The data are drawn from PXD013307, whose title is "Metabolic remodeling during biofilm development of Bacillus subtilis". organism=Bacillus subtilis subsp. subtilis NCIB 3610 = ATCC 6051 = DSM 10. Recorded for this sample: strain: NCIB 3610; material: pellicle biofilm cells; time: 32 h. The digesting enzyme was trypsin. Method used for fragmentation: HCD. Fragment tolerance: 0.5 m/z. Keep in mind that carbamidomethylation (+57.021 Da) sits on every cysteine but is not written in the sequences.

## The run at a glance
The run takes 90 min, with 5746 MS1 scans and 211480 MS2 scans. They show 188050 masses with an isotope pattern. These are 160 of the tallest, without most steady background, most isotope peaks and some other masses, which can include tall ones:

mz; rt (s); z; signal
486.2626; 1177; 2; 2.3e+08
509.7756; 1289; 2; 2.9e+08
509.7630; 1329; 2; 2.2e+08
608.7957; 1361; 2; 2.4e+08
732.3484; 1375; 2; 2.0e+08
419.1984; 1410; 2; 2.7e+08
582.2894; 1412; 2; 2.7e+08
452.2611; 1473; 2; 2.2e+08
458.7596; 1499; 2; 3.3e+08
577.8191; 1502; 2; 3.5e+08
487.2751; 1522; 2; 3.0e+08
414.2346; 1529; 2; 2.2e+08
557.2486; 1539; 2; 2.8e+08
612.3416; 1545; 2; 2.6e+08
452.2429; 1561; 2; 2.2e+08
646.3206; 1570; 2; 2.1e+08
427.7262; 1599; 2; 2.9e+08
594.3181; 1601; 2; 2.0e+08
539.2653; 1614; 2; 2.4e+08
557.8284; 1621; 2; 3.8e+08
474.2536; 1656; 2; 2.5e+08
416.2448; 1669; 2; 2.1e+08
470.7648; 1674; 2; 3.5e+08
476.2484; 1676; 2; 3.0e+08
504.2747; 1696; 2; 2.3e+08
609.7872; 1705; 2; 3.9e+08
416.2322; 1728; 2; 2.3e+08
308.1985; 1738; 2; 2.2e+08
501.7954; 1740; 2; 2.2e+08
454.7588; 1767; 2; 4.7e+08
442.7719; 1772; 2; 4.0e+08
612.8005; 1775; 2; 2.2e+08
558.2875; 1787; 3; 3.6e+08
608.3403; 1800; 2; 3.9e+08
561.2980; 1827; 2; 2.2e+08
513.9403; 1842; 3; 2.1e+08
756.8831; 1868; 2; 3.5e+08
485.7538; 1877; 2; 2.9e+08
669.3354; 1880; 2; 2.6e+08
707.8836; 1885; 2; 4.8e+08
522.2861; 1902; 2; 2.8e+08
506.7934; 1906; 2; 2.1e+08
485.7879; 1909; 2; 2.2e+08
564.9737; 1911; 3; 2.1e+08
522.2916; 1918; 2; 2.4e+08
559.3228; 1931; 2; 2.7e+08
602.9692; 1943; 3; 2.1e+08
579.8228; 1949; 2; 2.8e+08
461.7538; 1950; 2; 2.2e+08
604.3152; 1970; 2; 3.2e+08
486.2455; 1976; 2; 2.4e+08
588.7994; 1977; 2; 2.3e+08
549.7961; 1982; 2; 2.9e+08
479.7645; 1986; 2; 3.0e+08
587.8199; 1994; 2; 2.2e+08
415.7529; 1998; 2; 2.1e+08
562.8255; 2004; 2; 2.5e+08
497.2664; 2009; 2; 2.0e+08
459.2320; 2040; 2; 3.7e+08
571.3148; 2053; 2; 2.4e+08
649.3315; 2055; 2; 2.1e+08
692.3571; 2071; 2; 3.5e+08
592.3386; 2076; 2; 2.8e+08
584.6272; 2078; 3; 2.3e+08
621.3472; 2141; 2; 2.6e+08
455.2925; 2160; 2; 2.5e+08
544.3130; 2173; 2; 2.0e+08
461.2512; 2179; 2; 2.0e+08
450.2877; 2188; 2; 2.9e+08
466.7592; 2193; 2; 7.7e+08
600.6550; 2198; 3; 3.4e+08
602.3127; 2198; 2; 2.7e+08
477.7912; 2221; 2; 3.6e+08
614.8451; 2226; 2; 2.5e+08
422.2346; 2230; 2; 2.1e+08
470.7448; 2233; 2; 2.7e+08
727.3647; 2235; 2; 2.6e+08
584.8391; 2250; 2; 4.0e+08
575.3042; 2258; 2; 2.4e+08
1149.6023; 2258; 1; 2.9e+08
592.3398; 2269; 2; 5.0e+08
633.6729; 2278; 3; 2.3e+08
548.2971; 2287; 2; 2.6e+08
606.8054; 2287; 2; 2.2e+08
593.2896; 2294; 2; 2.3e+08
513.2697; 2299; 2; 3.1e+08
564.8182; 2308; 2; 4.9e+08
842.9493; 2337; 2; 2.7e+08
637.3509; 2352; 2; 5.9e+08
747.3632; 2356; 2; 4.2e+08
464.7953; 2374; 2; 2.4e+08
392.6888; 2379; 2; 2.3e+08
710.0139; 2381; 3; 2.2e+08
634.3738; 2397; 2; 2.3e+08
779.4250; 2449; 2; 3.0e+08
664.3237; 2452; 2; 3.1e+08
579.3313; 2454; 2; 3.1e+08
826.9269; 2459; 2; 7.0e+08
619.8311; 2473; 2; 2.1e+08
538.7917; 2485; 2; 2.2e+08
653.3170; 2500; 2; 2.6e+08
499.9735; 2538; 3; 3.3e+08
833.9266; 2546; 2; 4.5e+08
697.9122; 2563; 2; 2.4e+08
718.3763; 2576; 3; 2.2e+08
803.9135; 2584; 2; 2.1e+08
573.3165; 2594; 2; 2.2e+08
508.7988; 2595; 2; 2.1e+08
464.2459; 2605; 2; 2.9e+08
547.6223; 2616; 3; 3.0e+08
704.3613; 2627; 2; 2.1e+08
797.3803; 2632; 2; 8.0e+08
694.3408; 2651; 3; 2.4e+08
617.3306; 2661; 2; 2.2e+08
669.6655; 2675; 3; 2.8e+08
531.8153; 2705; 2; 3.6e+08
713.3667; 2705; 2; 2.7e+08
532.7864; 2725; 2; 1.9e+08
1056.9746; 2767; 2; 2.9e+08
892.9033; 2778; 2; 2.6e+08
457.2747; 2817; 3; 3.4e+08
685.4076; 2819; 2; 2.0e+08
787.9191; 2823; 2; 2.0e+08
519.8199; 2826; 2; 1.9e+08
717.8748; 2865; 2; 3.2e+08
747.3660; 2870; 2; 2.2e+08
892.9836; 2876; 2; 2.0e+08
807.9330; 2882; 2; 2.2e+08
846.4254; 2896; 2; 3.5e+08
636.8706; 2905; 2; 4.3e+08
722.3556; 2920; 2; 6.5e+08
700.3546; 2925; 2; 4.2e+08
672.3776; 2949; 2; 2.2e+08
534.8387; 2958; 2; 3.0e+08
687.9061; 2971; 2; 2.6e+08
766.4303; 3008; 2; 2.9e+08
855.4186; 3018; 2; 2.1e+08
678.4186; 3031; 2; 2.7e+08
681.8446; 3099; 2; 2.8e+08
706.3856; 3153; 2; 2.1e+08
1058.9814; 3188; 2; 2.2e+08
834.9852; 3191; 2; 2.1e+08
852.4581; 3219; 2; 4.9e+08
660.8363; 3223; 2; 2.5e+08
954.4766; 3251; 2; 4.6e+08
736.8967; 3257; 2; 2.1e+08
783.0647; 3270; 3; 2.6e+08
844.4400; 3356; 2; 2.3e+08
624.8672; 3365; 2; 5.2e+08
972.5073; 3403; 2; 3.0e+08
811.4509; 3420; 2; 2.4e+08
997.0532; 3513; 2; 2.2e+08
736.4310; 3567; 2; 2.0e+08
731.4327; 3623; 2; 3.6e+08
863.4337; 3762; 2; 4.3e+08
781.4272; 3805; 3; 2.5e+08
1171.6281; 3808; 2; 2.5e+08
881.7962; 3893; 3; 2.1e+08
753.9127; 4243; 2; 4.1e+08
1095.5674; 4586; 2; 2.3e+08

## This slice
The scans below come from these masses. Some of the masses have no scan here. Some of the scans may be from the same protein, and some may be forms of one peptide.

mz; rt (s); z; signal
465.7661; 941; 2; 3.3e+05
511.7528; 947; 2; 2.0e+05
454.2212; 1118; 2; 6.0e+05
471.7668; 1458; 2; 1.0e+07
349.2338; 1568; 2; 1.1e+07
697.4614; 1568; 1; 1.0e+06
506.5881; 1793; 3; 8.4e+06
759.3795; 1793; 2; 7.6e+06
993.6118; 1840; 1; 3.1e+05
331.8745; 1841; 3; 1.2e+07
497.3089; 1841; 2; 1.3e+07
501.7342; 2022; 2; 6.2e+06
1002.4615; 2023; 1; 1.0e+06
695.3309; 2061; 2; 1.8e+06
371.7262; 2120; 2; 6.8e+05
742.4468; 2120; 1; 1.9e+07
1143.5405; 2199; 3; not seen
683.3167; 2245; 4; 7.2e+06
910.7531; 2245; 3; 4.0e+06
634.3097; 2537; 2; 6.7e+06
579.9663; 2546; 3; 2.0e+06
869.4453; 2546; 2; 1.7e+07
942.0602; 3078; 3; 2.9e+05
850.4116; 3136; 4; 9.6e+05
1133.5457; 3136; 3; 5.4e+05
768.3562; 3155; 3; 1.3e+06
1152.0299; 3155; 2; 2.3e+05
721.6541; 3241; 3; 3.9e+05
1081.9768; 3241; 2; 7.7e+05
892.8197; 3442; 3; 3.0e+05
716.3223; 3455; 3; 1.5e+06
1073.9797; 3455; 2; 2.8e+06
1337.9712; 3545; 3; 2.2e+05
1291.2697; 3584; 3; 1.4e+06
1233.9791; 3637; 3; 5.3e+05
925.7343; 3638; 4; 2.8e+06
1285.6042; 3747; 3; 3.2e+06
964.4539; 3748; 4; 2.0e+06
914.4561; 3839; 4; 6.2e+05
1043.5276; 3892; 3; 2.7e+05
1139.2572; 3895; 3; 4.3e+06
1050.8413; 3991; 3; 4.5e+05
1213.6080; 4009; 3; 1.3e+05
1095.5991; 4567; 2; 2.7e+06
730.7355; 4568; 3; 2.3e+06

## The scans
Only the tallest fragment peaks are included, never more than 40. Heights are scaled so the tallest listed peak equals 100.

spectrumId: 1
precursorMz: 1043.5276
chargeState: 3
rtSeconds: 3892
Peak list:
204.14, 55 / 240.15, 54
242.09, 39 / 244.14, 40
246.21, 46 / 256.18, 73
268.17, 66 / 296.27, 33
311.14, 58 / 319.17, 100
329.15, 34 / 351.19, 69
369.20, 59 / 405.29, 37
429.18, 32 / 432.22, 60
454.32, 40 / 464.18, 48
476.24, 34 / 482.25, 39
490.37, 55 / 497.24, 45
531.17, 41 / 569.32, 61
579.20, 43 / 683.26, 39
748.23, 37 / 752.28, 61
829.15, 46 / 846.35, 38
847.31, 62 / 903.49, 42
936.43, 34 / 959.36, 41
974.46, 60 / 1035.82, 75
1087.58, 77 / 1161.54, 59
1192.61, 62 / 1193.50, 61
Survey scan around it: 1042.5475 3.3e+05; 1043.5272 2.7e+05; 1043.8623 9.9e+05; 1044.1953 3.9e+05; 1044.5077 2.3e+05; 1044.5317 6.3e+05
Peaks accounted for: {"y2": 204.14, "b3": 242.09, "y3": 319.17, "b4": 405.29, "y4": 432.22, "y8": 903.49, "y9": 974.46, "y10": 1087.58, "b22-H2O++": 1161.54}
Match: GLAYVDEVPVNWCPALGTVLANEEVIDGK
ID confidence: fairly high, 90%
Source protein: Leucine--tRNA ligase (leuS, P36430)

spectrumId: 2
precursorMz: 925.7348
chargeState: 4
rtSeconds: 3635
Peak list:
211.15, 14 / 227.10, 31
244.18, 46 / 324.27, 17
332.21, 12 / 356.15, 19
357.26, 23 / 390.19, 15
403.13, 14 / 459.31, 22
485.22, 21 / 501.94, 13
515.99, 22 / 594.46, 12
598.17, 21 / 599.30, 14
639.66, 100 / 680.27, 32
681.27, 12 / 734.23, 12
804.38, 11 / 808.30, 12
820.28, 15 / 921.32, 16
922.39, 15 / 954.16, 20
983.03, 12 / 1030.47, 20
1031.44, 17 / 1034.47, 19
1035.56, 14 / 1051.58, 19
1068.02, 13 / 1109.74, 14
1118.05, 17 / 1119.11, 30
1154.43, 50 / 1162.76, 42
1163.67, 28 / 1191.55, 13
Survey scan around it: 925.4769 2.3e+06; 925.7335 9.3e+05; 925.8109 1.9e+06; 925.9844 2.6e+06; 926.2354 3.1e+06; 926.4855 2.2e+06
Peaks accounted for: {"y2-NH3": 227.10, "y2": 244.18, "y3": 357.26, "b7++": 459.31, "b8++": 515.99, "y11++": 639.66, "y6": 680.27, "y6 M+1": 681.27, "b6": 820.28, "parent-H2O++++": 921.32, "b15++": 954.16, "b8": 1030.47, "y9": 1051.58, "b19-H2O++": 1118.05, "b20++": 1162.76, "y31+++": 1191.55}
Match: QRYWGEPIPVIHWEDGTSTAVPEEELPLILPK
ID confidence: fairly high, 90%
Source protein: Leucine--tRNA ligase (leuS, P36430)

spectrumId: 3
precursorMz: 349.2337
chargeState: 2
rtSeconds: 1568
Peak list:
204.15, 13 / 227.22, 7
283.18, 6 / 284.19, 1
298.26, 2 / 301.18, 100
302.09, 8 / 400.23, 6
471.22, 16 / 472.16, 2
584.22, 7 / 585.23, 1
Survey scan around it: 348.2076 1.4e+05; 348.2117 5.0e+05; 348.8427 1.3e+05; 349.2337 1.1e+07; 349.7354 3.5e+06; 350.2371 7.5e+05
Peaks accounted for: {"y2": 204.15, "b2": 227.22, "y3-H2O": 283.18, "b3": 298.26, "y3": 301.18, "y4": 400.23, "y5": 471.22, "y5 M+1": 472.16, "y6": 584.22, "y6 M+1": 585.23}
Match: IIAVPGK
ID confidence: high, 99%
Source protein: Leucine--tRNA ligase (leuS, P36430)

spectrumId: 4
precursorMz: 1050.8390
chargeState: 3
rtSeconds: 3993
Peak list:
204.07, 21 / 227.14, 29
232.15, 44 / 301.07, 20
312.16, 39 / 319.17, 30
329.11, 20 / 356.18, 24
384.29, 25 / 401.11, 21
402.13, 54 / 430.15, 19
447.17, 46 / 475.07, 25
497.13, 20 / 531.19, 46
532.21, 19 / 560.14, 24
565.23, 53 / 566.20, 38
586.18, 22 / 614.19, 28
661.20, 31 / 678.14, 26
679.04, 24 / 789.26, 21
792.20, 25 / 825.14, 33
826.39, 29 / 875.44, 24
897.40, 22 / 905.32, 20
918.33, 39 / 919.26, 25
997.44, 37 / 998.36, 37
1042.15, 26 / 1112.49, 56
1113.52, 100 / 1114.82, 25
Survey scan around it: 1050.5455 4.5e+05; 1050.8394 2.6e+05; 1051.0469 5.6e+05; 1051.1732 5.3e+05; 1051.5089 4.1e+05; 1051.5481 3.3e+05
Peaks accounted for: {"y2": 204.07, "b2": 227.14, "y3-H2O": 301.07, "y3": 319.17, "b3": 356.18, "y4-NH3": 430.15, "y4": 447.17, "b9++": 531.19, "y5": 560.14, "y6": 661.20, "y7": 789.26, "y15++": 825.14, "b7": 905.32, "y8": 918.33, "y8 M+1": 919.26}
Match: LLEWAEYVGNYYGTPVDYVEQTLQDGK
ID confidence: fairly high, 90%
Source protein: Guanylate kinase (gmk, O34328)

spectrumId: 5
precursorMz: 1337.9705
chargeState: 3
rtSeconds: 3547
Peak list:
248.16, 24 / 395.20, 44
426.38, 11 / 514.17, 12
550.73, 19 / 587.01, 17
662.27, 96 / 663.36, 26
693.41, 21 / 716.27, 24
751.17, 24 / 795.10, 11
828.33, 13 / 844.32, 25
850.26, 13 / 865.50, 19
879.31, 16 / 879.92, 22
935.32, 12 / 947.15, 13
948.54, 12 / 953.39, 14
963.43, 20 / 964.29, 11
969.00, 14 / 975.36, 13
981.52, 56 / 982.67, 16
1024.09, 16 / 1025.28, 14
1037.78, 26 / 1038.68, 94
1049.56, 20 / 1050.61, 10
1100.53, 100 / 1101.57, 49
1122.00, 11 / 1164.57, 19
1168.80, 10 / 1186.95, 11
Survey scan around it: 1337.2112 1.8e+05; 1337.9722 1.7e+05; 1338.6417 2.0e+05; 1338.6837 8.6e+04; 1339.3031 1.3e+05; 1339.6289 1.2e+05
Peaks accounted for: {"y2": 248.16, "y3": 395.20, "b9++": 550.73, "y6": 662.27, "y6 M+1": 663.36, "b12++": 693.41, "b6": 751.17, "b14++": 844.32, "b7": 850.26, "b15++": 879.31, "y9": 948.54, "b16++": 953.39, "b8": 963.43, "b8 M+1": 964.29, "y18++": 969.00, "b17++": 981.52, "y10": 1049.56, "y10 M+1": 1050.61, "b9": 1100.53, "b9 M+1": 1101.57, "b20++": 1122.00, "y11": 1164.57, "b21++": 1186.95}
Match: RMQGYDVLHPMGWDAFGLPAEQYALDTGNDPAVFTK with an M+1 precursor
ID confidence: high, 99%
Source protein: Leucine--tRNA ligase (leuS, P36430)

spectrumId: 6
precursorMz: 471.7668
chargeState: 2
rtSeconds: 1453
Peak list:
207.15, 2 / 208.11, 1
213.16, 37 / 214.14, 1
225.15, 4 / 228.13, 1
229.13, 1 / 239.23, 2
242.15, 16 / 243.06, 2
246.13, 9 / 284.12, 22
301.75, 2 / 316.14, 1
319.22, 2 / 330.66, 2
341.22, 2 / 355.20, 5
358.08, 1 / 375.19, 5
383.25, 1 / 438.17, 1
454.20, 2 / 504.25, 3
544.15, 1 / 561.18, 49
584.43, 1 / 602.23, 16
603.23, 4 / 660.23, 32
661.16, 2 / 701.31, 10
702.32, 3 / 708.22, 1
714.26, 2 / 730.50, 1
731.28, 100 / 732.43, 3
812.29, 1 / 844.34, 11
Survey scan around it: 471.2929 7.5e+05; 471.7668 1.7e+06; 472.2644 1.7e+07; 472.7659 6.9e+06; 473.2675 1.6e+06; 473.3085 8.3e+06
Peaks accounted for: {"b2-NH3": 225.15, "b2": 242.15, "y6++": 301.75, "b3": 341.22, "y6": 602.23, "y6 M+1": 603.23, "y7": 701.31, "y7 M+1": 702.32}
Match: LQVPADATK
ID confidence: fairly high, 90%
Source protein: Leucine--tRNA ligase (leuS, P36430)

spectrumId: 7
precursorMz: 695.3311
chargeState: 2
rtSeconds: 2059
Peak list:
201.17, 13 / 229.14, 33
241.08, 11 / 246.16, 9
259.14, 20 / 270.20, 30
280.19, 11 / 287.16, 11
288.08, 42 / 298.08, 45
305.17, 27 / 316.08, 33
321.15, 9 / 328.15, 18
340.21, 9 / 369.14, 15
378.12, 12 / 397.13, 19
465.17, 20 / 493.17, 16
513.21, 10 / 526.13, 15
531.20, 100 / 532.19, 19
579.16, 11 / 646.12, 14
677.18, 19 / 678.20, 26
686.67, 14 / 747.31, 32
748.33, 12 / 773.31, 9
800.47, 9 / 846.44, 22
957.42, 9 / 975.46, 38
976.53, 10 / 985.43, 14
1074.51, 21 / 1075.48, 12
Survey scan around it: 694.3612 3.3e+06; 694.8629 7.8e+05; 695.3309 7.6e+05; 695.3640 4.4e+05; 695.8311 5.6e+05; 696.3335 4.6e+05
Peaks accounted for: {"y3-H2O": 287.16, "a2": 288.08, "b2-H2O": 298.08, "y3": 305.17, "b2": 316.08, "b3-H2O": 397.13, "y5-H2O": 513.21, "b4-H2O": 526.13, "y5": 531.20, "y5 M+1": 532.19, "y7": 747.31, "y7 M+1": 748.33, "y8": 846.44, "y9-H2O": 957.42, "y9": 975.46, "y9 M+1": 976.53, "y10": 1074.51, "y10 M+1": 1075.48}
Match: EWVEVTDPETGK
ID confidence: high, 99%
Source protein: Leucine--tRNA ligase (leuS, P36430)

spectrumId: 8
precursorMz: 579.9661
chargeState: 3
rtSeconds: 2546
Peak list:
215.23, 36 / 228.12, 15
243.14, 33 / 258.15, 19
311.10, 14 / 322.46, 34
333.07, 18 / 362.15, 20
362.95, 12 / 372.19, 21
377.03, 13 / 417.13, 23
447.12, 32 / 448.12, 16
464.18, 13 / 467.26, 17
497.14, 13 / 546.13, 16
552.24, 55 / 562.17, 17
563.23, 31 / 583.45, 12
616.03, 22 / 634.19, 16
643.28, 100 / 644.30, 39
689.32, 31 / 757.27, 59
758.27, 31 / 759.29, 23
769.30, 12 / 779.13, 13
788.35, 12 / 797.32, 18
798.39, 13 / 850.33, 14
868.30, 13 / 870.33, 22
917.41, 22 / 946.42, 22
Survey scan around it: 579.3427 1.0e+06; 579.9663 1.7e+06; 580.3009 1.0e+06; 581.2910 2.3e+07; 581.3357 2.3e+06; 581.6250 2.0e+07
Peaks accounted for: {"b3": 258.15, "y3": 333.07, "y4": 447.12, "y5": 546.13, "b6": 563.23, "b7": 634.19, "y6": 643.28, "y6 M+1": 644.30, "y7": 757.27, "y7 M+1": 758.27, "b8": 797.32, "b9-H2O": 850.33, "b9": 868.30, "y8": 870.33}
Match: TGVFTGAYAINPVNGEK
ID confidence: high, 99%
Source protein: Leucine--tRNA ligase (leuS, P36430)

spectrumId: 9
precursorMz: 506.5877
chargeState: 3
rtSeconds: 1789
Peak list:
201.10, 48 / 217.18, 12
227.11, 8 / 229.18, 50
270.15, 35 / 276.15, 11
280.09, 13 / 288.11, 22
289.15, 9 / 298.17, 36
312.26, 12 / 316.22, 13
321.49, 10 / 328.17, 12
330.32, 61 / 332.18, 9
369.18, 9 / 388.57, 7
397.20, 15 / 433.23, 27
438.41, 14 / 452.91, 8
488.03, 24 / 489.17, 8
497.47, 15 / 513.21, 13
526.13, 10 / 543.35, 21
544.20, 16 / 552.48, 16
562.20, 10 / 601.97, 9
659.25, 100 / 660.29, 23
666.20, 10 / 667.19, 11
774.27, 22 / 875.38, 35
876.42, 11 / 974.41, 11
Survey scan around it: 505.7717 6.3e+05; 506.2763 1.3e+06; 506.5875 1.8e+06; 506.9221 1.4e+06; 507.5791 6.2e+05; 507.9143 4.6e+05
Compared with scan 7, the neutral mass is about 128.09 Da heavier. Shared peaks include scan 7's b2. Moved by the same mass: scan 7's y3 to 433.23 (y4 here), y5 to 659.25 (y6 here), y7 to 875.38 (y8 here), y8 to 974.41 (y9 here).
Peaks accounted for: {"y4++": 217.18, "a2": 288.11, "b2": 316.22, "y6++": 330.32, "y3": 332.18, "b3-H2O": 397.20, "y4": 433.23, "y8++": 438.41, "y9++": 488.03, "b4-H2O": 526.13, "b9++ or y10-H2O++": 543.35, "y10++": 552.48, "y5": 562.20, "y11++": 601.97, "y6": 659.25, "y6 M+1": 660.29, "y7": 774.27, "y8": 875.38, "y8 M+1": 876.42, "y9": 974.41}
Match: EWVEVTDPETGKK
ID confidence: high, 99%
Source protein: Leucine--tRNA ligase (leuS, P36430)

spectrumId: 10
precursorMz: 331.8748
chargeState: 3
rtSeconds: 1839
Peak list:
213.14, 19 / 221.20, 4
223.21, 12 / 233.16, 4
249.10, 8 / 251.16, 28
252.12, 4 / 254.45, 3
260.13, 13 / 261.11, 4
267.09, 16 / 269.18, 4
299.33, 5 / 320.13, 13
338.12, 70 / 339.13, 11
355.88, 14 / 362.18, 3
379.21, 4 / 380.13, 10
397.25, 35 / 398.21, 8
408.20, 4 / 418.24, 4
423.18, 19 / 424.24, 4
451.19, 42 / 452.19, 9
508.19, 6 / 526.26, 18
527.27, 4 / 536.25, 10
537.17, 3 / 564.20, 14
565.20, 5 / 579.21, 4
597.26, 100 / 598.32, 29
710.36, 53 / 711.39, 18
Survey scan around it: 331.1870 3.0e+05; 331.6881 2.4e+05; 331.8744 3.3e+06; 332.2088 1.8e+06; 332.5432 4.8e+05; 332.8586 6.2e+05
Peaks accounted for: {"y2": 260.13, "y6++": 355.88, "y3-NH3": 380.13, "y3 or b4": 397.25, "y4-H2O": 508.19, "y4": 526.26, "y4 M+1": 527.27, "y5 or b6": 597.26, "y6": 710.36, "y6 M+1": 711.39}
Match: AIVLAEHLK
ID confidence: high, 99%
Source protein: Guanylate kinase (gmk, O34328)

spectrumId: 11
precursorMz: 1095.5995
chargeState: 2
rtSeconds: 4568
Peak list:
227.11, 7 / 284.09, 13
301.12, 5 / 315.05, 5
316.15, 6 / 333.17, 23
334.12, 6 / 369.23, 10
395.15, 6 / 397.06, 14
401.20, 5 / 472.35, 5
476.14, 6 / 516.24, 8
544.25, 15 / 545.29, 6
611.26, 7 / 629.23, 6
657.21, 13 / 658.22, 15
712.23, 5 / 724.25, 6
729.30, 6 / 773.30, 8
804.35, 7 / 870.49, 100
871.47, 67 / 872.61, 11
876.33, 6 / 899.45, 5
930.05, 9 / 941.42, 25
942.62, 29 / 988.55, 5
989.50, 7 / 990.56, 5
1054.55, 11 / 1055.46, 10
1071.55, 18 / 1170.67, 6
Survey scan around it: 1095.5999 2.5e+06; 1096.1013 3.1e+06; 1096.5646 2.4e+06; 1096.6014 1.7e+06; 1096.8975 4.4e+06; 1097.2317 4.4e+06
Peaks accounted for: {"b3-H2O": 315.05, "b3-NH3": 316.15, "b3": 333.17, "y4": 476.14, "y12++ or y6-H2O": 658.22, "b7-NH3": 712.23, "b7": 729.30, "y7": 773.30, "y8": 870.49, "y8 M+1": 871.47, "b8": 876.33, "y9": 941.42, "b9": 989.50, "b9 M+1": 990.56, "y10": 1054.55}
Match: NAFPEGLFIFLAPPSLSELK
ID confidence: fairly high, 90%
Source protein: Guanylate kinase (gmk, O34328)

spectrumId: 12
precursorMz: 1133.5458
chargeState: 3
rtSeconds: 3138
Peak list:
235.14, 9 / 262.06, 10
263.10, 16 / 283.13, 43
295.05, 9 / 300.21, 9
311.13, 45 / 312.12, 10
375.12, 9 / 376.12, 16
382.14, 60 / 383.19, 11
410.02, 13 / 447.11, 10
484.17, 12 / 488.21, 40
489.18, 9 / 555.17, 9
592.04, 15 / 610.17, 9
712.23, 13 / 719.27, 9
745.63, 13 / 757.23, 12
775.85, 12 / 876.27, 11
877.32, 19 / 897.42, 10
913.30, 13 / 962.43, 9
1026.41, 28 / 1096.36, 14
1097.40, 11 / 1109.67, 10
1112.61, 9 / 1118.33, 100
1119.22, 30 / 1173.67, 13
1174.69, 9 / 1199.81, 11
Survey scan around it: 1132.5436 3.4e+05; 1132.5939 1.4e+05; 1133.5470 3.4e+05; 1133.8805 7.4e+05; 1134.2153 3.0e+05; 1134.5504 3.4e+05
Peaks accounted for: {"y2": 262.06, "a2": 283.13, "b2": 311.13, "y3": 375.12, "b3": 382.14, "b3 M+1": 383.19, "y4": 488.21, "y4 M+1": 489.18, "b5": 610.17, "b6": 757.23, "y8 or a7": 876.27, "y16++": 877.32, "y18++": 962.43, "y20++": 1026.41, "y10": 1096.36, "y10 M+1": 1097.40, "y22++": 1118.33, "y23++": 1199.81}
Match: FYALDM[+15.9949]FPYPSGAGLHVGHPEGYTATDILSR
ID confidence: high, 99%
Source protein: Leucine--tRNA ligase (leuS, P36430)

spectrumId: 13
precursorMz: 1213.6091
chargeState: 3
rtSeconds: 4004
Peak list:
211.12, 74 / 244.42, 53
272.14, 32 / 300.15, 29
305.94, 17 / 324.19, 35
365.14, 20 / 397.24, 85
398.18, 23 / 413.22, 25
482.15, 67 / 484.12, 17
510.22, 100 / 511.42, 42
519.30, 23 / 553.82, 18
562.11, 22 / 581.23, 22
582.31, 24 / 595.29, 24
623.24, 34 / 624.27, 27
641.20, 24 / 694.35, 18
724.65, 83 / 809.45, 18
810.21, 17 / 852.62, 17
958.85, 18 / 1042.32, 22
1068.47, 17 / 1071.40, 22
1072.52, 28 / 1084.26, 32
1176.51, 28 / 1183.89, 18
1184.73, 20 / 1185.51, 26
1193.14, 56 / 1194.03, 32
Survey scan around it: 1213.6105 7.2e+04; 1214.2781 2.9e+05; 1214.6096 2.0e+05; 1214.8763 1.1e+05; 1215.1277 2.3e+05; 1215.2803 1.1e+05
Peaks accounted for: {"b2": 211.12, "b3": 324.19, "y3": 365.14, "b4": 510.22, "b4 M+1": 511.42, "a5": 595.29, "b5": 623.24, "y5": 641.20, "b6": 694.35, "b7 or y14++": 809.45, "b9": 1071.40, "b10": 1184.73}
Match: LPIWIADYVLASYGTGAVMAVPGHDERDFEFAK
ID confidence: fairly high, 90%
Source protein: Leucine--tRNA ligase (leuS, P36430)

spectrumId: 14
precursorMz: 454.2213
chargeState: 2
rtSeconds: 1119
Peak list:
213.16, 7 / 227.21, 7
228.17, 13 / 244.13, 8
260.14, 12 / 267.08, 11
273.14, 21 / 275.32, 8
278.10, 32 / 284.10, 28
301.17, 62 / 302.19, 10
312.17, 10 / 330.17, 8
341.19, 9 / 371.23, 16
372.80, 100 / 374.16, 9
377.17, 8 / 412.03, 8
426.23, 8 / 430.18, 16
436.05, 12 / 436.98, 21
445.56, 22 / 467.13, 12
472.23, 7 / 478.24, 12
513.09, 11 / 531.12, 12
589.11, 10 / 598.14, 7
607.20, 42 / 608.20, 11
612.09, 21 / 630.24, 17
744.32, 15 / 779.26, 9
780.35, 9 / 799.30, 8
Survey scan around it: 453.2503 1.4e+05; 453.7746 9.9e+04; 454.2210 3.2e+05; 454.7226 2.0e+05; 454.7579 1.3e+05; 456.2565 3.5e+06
Peaks accounted for: {"y2-H2O": 260.14, "a2": 273.14, "y2": 278.10, "b2": 301.17, "y6++": 372.80, "y3": 377.17, "b3-H2O": 412.03, "b3": 430.18, "y4": 478.24, "b4-H2O": 513.09, "b4": 531.12, "y5": 607.20, "y5 M+1": 608.20, "b5": 630.24, "y6": 744.32}
Match: YHETVMK
ID confidence: high, 99%
Source protein: Leucine--tRNA ligase (leuS, P36430)

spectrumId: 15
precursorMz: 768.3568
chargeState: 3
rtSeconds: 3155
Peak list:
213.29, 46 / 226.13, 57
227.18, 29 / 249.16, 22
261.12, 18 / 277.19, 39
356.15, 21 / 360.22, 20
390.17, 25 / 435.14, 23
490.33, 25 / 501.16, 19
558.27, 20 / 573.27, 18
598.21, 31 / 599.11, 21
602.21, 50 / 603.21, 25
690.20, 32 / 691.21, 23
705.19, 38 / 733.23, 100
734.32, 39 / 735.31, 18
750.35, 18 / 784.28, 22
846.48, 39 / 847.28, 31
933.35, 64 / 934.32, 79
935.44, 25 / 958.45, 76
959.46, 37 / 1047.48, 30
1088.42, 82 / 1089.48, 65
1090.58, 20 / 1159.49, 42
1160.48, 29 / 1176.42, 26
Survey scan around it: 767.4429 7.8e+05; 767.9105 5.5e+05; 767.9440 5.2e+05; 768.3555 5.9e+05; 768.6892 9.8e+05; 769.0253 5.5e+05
Peaks accounted for: {"y3": 435.14, "b4": 501.16, "y4": 598.21, "b5": 602.21, "b5 M+1": 603.21, "b6": 733.23, "b6 M+1": 734.32, "y5": 784.28, "b8": 958.45, "b8 M+1": 959.46, "y8": 1088.42, "y8 M+1": 1089.48, "y9": 1159.49, "y9 M+1": 1160.48}
Match: RETNTMPQWAGSCWYFLR
ID confidence: high, 99%
Source protein: Leucine--tRNA ligase (leuS, P36430)

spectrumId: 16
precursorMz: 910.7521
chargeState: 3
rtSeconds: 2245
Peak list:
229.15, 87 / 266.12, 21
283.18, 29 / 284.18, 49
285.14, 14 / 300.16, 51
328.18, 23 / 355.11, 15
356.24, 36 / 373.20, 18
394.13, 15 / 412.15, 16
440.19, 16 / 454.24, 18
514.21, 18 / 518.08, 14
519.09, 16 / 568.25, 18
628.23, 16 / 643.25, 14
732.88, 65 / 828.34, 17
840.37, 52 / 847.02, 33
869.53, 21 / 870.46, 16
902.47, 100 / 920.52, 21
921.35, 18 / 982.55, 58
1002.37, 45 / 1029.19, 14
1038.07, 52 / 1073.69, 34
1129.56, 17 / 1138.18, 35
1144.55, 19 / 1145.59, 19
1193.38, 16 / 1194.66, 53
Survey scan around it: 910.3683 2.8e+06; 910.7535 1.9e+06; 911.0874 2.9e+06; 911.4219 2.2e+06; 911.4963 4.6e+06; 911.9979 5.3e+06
Peaks accounted for: {"b3": 229.15, "y2-H2O": 266.12, "y2": 284.18, "a4": 300.16, "b4": 328.18, "b5-NH3": 440.19, "y4": 454.24, "y5 or b6-H2O": 568.25, "y7": 828.34, "y17++": 920.52, "y18++": 1002.37, "y10": 1144.55}
Match: GGNVEEAAYTGDGEHVNSDFLNGLHK
ID confidence: fairly high, 90%
Source protein: Leucine--tRNA ligase (leuS, P36430)

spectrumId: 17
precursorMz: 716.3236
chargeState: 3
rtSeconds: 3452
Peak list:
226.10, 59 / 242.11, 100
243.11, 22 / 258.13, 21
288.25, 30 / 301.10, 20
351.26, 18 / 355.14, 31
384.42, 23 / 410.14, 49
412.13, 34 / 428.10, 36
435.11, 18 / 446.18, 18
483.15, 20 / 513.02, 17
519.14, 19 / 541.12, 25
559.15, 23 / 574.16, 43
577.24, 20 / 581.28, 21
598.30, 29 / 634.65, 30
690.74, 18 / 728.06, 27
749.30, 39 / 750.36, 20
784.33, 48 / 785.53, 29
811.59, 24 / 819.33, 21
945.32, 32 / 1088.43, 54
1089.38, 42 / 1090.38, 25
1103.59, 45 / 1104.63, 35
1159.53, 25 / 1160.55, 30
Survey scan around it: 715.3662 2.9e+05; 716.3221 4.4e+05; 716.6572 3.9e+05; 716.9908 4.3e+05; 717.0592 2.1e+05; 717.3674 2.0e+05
Relative to scan 15, the neutral mass is about 156.10 Da lighter. The peaks in common include scan 15's y3, y4, y5, y8 and y9. Moved by the same mass: scan 15's b5 to 446.18 (b4 here), b6 to 577.24 (b5 here).
Peaks accounted for: {"y2": 288.25, "b4-H2O": 428.10, "y3": 435.11, "b4": 446.18, "b5-H2O or b10++": 559.15, "b5": 577.24, "y4-NH3": 581.28, "y4": 598.30, "y5": 784.33, "y5 M+1": 785.53, "y8": 1088.43, "y8 M+1": 1089.38, "y9": 1159.53}
Match: ETNTMPQWAGSCWYFLR
ID confidence: high, 99%
Source protein: Leucine--tRNA ligase (leuS, P36430)

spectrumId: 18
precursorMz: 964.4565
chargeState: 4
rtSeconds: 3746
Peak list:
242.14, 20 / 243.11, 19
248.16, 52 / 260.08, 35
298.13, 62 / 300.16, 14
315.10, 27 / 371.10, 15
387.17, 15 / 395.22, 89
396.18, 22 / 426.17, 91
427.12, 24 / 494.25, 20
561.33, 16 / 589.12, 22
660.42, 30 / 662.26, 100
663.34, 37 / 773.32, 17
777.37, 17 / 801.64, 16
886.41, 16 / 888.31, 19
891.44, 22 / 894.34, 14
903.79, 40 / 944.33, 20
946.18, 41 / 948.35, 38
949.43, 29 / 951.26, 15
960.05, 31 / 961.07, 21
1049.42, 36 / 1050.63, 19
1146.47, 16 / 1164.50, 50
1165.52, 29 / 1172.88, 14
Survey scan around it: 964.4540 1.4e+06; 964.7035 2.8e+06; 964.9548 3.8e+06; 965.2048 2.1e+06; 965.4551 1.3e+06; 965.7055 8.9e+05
Peaks accounted for: {"b2-H2O": 242.14, "y2": 248.16, "b2": 260.08, "b3-NH3": 300.16, "y3": 395.22, "y3 M+1": 396.18, "y4": 494.25, "y6": 662.26, "y6 M+1": 663.34, "y7": 777.37, "b14++": 801.64, "y8": 891.44, "b16++": 903.79, "b8": 944.33, "y9": 948.35, "y9 M+1": 949.43, "y10": 1049.42, "y11-H2O": 1146.47, "y11": 1164.50, "y11 M+1": 1165.52, "b21++": 1172.88}
Match: MQGYDVLHPMGWDAFGLPAEQYALDTGNDPAVFTK
ID confidence: fairly high, 90%
Source protein: Leucine--tRNA ligase (leuS, P36430)

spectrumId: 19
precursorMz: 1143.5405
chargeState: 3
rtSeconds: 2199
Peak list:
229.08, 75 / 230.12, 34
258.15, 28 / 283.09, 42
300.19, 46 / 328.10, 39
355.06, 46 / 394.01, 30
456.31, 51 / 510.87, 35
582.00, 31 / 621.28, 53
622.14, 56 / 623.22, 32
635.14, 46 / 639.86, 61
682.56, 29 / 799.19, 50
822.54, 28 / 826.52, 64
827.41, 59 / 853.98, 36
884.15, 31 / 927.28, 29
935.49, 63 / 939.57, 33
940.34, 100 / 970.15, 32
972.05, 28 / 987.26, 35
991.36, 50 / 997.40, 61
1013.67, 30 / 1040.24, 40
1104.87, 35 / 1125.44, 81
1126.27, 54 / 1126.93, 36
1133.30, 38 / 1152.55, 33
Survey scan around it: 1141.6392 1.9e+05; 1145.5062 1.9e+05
Against scan 16, this peptide measures about 698.37 Da heavier. Recurring here: scan 16's b3 and b4. Shifted by that mass: scan 16's y4 to 1152.55 (y10 here).
Peaks accounted for: {"b3": 229.08, "y2-H2O": 258.15, "b4": 328.10, "y18++": 1040.24, "y19++": 1104.87, "y20++": 1133.30, "y10": 1152.55}
Match: GGNVEEAAYTGDGEHVNSDFLNGLHKQEAIEK
ID confidence: low, 60%
Source protein: Leucine--tRNA ligase (leuS, P36430), if the peptide is right

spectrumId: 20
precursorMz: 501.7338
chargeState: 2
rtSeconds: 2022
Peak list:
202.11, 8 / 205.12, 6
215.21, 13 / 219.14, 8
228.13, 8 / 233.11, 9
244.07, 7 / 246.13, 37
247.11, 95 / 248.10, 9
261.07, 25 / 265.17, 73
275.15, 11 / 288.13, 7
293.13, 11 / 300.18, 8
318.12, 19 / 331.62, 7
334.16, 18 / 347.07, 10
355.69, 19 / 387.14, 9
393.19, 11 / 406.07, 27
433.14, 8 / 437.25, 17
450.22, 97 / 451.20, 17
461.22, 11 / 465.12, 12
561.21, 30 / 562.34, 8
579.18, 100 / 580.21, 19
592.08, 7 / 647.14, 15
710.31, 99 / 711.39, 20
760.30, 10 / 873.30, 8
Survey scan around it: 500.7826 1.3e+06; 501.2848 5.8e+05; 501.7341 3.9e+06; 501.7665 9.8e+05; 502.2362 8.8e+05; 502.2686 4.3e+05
Peaks accounted for: {"y2-H2O": 228.13, "y2": 246.13, "a2": 265.17, "b2-H2O": 275.15, "b2": 293.13, "y6++": 355.69, "y3": 393.19, "b3-H2O": 406.07, "y4-NH3": 433.14, "y7++": 437.25, "y4": 450.22, "y4 M+1": 451.20, "y5": 579.18, "y5 M+1": 580.21, "b5-H2O": 592.08, "y6": 710.31, "y6 M+1": 711.39, "y7": 873.30}
Match: EYMEGFVK
ID confidence: high, 99%
Source protein: Leucine--tRNA ligase (leuS, P36430)

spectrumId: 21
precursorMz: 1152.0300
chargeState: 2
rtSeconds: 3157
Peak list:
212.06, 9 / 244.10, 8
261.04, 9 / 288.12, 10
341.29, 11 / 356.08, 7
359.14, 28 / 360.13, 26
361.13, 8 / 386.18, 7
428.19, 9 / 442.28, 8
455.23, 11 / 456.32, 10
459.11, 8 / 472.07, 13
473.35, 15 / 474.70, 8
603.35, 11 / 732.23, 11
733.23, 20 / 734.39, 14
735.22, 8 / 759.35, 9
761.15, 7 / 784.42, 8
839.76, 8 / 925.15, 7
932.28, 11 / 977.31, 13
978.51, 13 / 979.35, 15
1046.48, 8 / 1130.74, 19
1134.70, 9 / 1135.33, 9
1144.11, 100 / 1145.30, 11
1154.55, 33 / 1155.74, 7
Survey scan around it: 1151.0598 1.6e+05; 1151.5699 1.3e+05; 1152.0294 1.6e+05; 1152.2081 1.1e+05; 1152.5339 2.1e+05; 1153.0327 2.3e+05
Compared with scan 17, this peptide measures about 156.10 Da heavier. Recurring here: that scan's y2 and y5. Shifted by that mass: scan 17's b5 to 733.23 (b6 here).
Peaks accounted for: {"y2": 288.12, "a3": 359.14, "b6": 733.23, "y5": 784.42}
Match: RETNTMPQWAGSCWYFLR
ID confidence: low, 60%
Source protein: Leucine--tRNA ligase (leuS, P36430), if the peptide is right

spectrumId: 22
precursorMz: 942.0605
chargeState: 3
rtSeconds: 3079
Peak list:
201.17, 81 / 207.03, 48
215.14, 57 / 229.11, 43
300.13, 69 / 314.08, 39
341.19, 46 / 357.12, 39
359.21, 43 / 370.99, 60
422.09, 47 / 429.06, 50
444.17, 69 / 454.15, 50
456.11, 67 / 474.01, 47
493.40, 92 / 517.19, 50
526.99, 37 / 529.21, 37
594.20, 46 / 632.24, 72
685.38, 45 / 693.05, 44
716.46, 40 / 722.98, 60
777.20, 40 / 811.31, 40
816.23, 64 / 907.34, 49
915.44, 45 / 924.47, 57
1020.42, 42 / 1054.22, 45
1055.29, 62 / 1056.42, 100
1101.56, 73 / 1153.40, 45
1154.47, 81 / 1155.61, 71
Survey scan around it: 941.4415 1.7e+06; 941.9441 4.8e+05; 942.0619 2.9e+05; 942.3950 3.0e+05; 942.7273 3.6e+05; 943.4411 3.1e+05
Peaks accounted for: {"b2": 201.17, "b3": 314.08, "y3": 422.09, "y4": 493.40, "y5": 594.20, "b12++": 716.46, "b9": 1054.22}
Match: AEIEMMDAYDYVVENDNVETACDK
ID confidence: fairly high, 90%
Source protein: Guanylate kinase (gmk, O34328)

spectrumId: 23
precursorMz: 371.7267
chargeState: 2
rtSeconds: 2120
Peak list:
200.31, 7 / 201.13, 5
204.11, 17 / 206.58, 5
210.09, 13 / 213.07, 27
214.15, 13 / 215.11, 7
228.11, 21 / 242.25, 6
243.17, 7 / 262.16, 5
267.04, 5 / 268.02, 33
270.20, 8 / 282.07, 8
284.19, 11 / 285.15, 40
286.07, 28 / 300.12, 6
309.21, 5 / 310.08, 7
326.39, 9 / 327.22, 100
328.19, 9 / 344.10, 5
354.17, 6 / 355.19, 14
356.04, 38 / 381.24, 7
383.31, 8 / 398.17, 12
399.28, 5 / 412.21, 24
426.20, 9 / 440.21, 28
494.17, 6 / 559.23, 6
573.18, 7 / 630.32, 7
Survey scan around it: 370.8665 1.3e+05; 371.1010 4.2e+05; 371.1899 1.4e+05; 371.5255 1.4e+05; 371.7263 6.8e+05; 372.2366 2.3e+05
Peaks accounted for: {"y2": 204.11, "b2": 213.07, "y3-H2O": 285.15, "b3-H2O": 309.21, "b3-NH3": 310.08, "b3": 327.22, "b4": 440.21}
Match: LVNIVAN
ID confidence: fairly high, 90%
Source protein: Leucine--tRNA ligase (leuS, P36430)

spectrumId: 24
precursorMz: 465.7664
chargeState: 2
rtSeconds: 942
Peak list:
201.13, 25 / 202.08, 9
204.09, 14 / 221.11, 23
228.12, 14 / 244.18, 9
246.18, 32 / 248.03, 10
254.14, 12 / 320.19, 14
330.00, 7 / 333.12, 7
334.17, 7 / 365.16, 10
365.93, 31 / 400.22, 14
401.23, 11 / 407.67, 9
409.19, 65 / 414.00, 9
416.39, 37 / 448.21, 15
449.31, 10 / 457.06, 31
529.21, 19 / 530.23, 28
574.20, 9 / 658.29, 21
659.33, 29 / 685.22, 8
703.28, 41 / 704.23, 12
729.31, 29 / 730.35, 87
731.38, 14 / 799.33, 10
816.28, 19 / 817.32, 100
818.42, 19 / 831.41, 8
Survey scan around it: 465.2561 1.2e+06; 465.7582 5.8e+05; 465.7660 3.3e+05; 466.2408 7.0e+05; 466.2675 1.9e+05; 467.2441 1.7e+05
Peaks accounted for: {"y2": 204.09, "b2": 228.12, "y3": 333.12, "y7++": 416.39, "parent-H2O++": 457.06, "y5": 574.20, "y6-H2O": 685.22, "y6": 703.28, "y6 M+1": 704.23, "y7": 831.41}
Match: VKEQLEGK
ID confidence: high, 98%
Source protein: Leucine--tRNA ligase (leuS, P36430)

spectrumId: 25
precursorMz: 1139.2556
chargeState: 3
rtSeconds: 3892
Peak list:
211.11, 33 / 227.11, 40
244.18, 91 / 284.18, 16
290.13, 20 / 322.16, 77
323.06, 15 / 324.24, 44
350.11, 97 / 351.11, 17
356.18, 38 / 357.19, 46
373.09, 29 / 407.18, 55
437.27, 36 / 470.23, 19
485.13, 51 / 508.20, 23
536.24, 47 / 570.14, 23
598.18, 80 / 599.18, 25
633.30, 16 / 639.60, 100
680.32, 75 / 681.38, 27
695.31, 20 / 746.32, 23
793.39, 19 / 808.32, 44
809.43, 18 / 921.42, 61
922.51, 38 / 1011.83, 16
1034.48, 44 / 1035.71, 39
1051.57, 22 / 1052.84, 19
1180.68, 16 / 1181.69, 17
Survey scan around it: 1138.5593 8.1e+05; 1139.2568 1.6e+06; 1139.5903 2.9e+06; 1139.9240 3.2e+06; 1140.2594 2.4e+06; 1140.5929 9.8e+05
Against scan 2, the neutral mass is about 284.17 Da lighter. Shared peaks include scan 2's y2, y3, y6, y9 and y11++. Moved by the same mass: scan 2's b6 to 536.24 (b4 here), b8 to 746.32 (b6 here).
Peaks accounted for: {"y2-NH3": 227.11, "y2": 244.18, "a2": 322.16, "b2": 350.11, "b2 M+1": 351.11, "y3": 357.19, "b3": 407.18, "y4": 470.23, "a4": 508.20, "b4": 536.24, "b5": 633.30, "y11++": 639.60, "y6": 680.32, "y6 M+1": 681.38, "b6": 746.32, "y7": 793.39, "y9": 1051.57, "y10": 1180.68}
Match: YWGEPIPVIHWEDGTSTAVPEEELPLILPK
ID confidence: fairly high, 90%
Source protein: Leucine--tRNA ligase (leuS, P36430)

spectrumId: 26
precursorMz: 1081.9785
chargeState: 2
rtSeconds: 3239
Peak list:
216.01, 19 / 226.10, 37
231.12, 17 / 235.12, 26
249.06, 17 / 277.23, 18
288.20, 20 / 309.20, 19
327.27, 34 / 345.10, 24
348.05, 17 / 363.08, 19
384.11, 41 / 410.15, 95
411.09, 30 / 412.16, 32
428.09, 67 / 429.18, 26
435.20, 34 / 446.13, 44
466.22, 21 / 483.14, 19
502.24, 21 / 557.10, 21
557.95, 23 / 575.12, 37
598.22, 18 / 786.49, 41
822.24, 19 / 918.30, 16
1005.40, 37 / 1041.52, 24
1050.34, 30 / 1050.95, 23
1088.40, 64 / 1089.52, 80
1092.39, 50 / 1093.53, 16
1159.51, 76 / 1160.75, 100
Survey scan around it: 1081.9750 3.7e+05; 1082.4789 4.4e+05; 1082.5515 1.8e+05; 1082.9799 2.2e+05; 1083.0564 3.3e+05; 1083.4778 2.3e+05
Relative to scan 17, this peptide measures about 15.99 Da heavier. Shared peaks include scan 17's b4, y2, y3, y4, y8 and y9.
Peaks accounted for: {"b2": 231.12, "y2": 288.20, "b3": 345.10, "b4-H2O": 428.09, "y3": 435.20, "b4": 446.13, "b5-H2O": 575.12, "y4": 598.22, "y8": 1088.40, "y9": 1159.51}
Match: ETNTM[+15.9949]PQWAGSCWYFLR
ID confidence: high, 99%
Source protein: Leucine--tRNA ligase (leuS, P36430)

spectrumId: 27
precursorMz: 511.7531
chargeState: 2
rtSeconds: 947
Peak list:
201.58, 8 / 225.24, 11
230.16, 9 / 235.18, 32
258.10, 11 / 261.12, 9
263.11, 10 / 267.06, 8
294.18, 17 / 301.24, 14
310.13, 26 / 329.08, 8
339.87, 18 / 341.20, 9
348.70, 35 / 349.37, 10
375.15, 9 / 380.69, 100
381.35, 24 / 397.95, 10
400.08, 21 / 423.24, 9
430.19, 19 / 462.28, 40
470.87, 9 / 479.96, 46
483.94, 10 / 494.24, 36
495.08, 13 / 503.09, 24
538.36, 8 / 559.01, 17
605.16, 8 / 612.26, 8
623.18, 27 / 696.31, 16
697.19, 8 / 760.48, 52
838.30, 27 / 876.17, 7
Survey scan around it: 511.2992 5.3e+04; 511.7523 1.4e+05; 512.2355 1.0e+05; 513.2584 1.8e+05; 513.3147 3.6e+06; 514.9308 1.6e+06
Peaks accounted for: {"a2": 235.18, "b2": 263.11, "y2": 294.18, "y3-H2O": 375.15, "y6++": 380.69, "b3": 400.08, "y7++": 462.28, "y4": 494.24, "y4 M+1": 495.08, "b5-H2O": 612.26, "y5": 623.18, "y6": 760.48, "b7": 876.17}
Match: VYHETVM[+15.9949]K
ID confidence: high, 99%
Source protein: Leucine--tRNA ligase (leuS, P36430)

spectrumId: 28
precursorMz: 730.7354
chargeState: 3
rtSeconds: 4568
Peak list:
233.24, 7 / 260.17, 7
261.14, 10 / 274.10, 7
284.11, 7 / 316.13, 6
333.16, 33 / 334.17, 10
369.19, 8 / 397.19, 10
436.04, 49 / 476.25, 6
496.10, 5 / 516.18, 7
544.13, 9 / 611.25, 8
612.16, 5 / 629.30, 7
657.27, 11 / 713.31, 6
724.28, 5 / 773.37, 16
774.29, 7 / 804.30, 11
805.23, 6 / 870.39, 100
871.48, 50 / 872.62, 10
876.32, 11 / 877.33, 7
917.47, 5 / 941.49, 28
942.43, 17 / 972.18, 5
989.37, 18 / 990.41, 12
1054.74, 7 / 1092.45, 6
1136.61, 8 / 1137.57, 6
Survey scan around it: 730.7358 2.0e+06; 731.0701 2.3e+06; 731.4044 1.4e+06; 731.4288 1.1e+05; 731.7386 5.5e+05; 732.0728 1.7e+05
The same neutral mass as scan 11, at another charge and at about the same time. The peaks in common include scan 11's b3, b8, b9, y4, y7, y8, y9 and y10.
Peaks accounted for: {"y2": 260.17, "b3-NH3": 316.13, "b3": 333.16, "y8++": 436.04, "y4": 476.25, "y7": 773.37, "y7 M+1": 774.29, "y8": 870.39, "y8 M+1": 871.48, "b8": 876.32, "b8 M+1": 877.33, "y9": 941.49, "y9 M+1": 942.43, "b9": 989.37, "b9 M+1": 990.41, "y10": 1054.74, "b10": 1136.61, "b10 M+1": 1137.57}
Match: NAFPEGLFIFLAPPSLSELK
ID confidence: fairly high, 90%
Source protein: Guanylate kinase (gmk, O34328)

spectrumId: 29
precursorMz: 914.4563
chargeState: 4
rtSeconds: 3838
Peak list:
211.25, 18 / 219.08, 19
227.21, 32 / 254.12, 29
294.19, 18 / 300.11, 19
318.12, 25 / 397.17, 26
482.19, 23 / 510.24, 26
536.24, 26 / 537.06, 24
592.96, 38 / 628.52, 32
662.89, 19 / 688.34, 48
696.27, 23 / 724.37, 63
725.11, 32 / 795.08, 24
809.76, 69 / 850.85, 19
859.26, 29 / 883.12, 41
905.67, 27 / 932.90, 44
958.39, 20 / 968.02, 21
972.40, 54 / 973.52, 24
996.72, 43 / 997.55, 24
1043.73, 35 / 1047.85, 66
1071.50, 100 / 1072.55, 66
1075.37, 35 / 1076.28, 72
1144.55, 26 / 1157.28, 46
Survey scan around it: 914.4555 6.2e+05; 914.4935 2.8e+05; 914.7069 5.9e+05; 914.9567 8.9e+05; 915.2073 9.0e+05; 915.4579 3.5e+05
Compared with scan 13, the neutral mass is about 15.99 Da heavier. Recurring here: that scan's b2, b4 and b9.
Peaks accounted for: {"b2": 211.25, "a4": 482.19, "b4": 510.24, "b9++": 536.24, "y12++": 724.37, "y15++": 883.12, "y16++": 932.90, "y17++": 968.02, "b8": 972.40, "b8 M+1": 973.52, "y18++": 996.72, "b9": 1071.50, "b9 M+1": 1072.55, "y20++": 1075.37, "y21++": 1157.28}
Match: LPIWIADYVLASYGTGAVM[+15.9949]AVPGHDERDFEFAK
ID confidence: fairly high, 90%
Source protein: Leucine--tRNA ligase (leuS, P36430)

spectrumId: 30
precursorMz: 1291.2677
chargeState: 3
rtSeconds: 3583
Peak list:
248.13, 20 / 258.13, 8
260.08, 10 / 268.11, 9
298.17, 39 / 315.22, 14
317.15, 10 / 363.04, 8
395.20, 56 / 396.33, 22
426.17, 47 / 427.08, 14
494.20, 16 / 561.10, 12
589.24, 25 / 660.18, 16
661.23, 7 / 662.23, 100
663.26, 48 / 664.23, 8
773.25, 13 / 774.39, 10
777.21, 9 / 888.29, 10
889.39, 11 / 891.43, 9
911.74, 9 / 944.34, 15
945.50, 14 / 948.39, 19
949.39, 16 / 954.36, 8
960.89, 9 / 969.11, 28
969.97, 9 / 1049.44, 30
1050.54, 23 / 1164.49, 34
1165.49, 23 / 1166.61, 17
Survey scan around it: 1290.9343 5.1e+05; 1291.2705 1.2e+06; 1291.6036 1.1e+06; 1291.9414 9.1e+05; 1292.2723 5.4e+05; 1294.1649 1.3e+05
Peaks accounted for: {"y2": 248.13, "b2": 260.08, "b5++": 298.17, "b3": 317.15, "y3": 395.20, "y4": 494.20, "y6": 662.23, "y6 M+1": 663.26, "y7": 777.21, "y8": 891.43, "b8": 944.34, "y9": 948.39, "y18++": 969.11, "y10": 1049.44, "y10 M+1": 1050.54, "y11": 1164.49, "y11 M+1": 1165.49}
Match: MQGYDVLHPM[+15.9949]GWDAFGLPAEQYALDTGNDPAVFTK with an M+1 precursor
ID confidence: fairly high, 85%
Source protein: Leucine--tRNA ligase (leuS, P36430)

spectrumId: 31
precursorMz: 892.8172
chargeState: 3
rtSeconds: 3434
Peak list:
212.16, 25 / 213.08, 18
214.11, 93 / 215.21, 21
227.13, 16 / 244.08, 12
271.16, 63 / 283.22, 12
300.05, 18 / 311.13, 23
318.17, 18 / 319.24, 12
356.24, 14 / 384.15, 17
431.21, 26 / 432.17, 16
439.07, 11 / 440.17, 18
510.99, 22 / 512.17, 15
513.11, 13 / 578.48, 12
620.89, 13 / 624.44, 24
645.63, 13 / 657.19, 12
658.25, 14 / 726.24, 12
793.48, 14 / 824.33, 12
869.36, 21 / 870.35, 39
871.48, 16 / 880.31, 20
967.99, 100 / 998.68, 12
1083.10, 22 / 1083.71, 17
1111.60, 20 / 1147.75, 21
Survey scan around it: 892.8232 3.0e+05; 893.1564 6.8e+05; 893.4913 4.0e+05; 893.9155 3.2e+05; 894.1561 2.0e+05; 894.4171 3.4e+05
Peaks accounted for: none
Match: unassigned

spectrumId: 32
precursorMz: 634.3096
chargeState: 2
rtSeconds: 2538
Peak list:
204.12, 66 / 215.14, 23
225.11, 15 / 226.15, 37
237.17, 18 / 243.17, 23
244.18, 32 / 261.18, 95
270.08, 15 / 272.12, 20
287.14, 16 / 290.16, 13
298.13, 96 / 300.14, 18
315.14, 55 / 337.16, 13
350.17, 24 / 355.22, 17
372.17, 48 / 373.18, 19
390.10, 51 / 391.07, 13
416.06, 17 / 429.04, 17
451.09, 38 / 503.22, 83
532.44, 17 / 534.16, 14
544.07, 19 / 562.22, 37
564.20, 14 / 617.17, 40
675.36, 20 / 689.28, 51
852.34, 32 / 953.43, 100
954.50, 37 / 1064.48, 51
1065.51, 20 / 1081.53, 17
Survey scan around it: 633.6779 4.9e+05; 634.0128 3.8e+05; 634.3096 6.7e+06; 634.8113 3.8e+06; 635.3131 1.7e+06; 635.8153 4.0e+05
Peaks accounted for: {"y2-H2O or y4-H2O++": 243.17, "y2": 261.18, "a2": 287.14, "b2-NH3": 298.13, "b2": 315.14, "y3-H2O": 372.17, "y3": 390.10, "y3 M+1": 391.07, "b3": 416.06, "y4": 503.22, "y8-H2O++": 532.44, "b4-NH3": 562.22, "y5": 689.28, "y6": 852.34, "y7": 953.43, "y7 M+1": 954.50, "y8": 1081.53}
Match: WQTYWLENK
ID confidence: high, 99%
Source protein: Leucine--tRNA ligase (leuS, P36430)

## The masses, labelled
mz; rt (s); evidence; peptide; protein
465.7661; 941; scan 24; VKEQLEGK; leuS
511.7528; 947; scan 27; VYHETVM[+15.9949]K; leuS
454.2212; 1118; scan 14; YHETVMK; leuS
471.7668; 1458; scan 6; LQVPADATK; leuS
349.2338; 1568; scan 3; IIAVPGK; leuS
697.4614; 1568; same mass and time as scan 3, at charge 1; IIAVPGK; leuS
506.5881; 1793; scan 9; EWVEVTDPETGKK; leuS
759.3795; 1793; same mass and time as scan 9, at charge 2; EWVEVTDPETGKK; leuS
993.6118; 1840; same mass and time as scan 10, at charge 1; AIVLAEHLK; gmk
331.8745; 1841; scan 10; AIVLAEHLK; gmk
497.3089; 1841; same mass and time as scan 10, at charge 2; AIVLAEHLK; gmk
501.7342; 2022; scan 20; EYMEGFVK; leuS
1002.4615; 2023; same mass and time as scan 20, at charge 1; EYMEGFVK; leuS
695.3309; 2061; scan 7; EWVEVTDPETGK; leuS
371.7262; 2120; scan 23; LVNIVAN; leuS
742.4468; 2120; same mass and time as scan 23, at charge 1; LVNIVAN; leuS
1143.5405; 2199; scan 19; GGNVEEAAYTGDGEHVNSDFLNGLHKQEAIEK (uncertain); leuS, if the peptide is right
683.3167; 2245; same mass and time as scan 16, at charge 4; GGNVEEAAYTGDGEHVNSDFLNGLHK; leuS
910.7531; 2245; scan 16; GGNVEEAAYTGDGEHVNSDFLNGLHK; leuS
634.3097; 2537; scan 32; WQTYWLENK; leuS
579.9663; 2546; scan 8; TGVFTGAYAINPVNGEK; leuS
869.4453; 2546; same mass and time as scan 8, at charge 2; TGVFTGAYAINPVNGEK; leuS
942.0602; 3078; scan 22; AEIEMMDAYDYVVENDNVETACDK; gmk
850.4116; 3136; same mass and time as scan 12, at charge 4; FYALDM[+15.9949]FPYPSGAGLHVGHPEGYTATDILSR; leuS
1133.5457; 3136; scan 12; FYALDM[+15.9949]FPYPSGAGLHVGHPEGYTATDILSR; leuS
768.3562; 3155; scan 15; RETNTMPQWAGSCWYFLR; leuS
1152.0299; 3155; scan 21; RETNTMPQWAGSCWYFLR (uncertain); leuS, if the peptide is right
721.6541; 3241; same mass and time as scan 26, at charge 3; ETNTM[+15.9949]PQWAGSCWYFLR; leuS
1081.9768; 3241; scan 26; ETNTM[+15.9949]PQWAGSCWYFLR; leuS
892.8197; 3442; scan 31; unknown; -
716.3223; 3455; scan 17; ETNTMPQWAGSCWYFLR; leuS
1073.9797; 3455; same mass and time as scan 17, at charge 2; ETNTMPQWAGSCWYFLR; leuS
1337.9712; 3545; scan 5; RMQGYDVLHPMGWDAFGLPAEQYALDTGNDPAVFTK with an M+1 precursor; leuS
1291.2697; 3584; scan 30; MQGYDVLHPM[+15.9949]GWDAFGLPAEQYALDTGNDPAVFTK with an M+1 precursor; leuS
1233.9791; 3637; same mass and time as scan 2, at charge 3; QRYWGEPIPVIHWEDGTSTAVPEEELPLILPK; leuS
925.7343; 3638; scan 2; QRYWGEPIPVIHWEDGTSTAVPEEELPLILPK; leuS
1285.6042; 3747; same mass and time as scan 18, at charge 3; MQGYDVLHPMGWDAFGLPAEQYALDTGNDPAVFTK; leuS
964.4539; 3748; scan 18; MQGYDVLHPMGWDAFGLPAEQYALDTGNDPAVFTK; leuS
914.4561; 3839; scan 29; LPIWIADYVLASYGTGAVM[+15.9949]AVPGHDERDFEFAK; leuS
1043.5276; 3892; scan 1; GLAYVDEVPVNWCPALGTVLANEEVIDGK; leuS
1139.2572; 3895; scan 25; YWGEPIPVIHWEDGTSTAVPEEELPLILPK; leuS
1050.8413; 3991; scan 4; LLEWAEYVGNYYGTPVDYVEQTLQDGK; gmk
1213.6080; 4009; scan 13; LPIWIADYVLASYGTGAVMAVPGHDERDFEFAK; leuS
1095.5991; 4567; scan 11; NAFPEGLFIFLAPPSLSELK; gmk
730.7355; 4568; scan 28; NAFPEGLFIFLAPPSLSELK; gmk

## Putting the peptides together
- Scans 1, 2, 3, 5, 6, 7, 8, 9, 12, 13, 14, 15, 16, 17, 18, 20, 23, 24, 25, 26, 27, 29, 30 and 32: 21 peptides of Leucine--tRNA ligase (leuS, P36430). These scans cover residues 12-20, 33-63, 66-101, 146-174, 301-350, 362-387, 420-451, 470-482, 485-502, 656-663, 696-703, 758-766, 779-786 and 791-804 of its 804 residues. Scans 19 and 21 may belong here too.
- Scans 4, 10, 11, 22 and 28: 4 peptides of Guanylate kinase (gmk, O34328). These scans cover residues 71-97, 113-132, 155-178 and 181-189 of its 204 residues.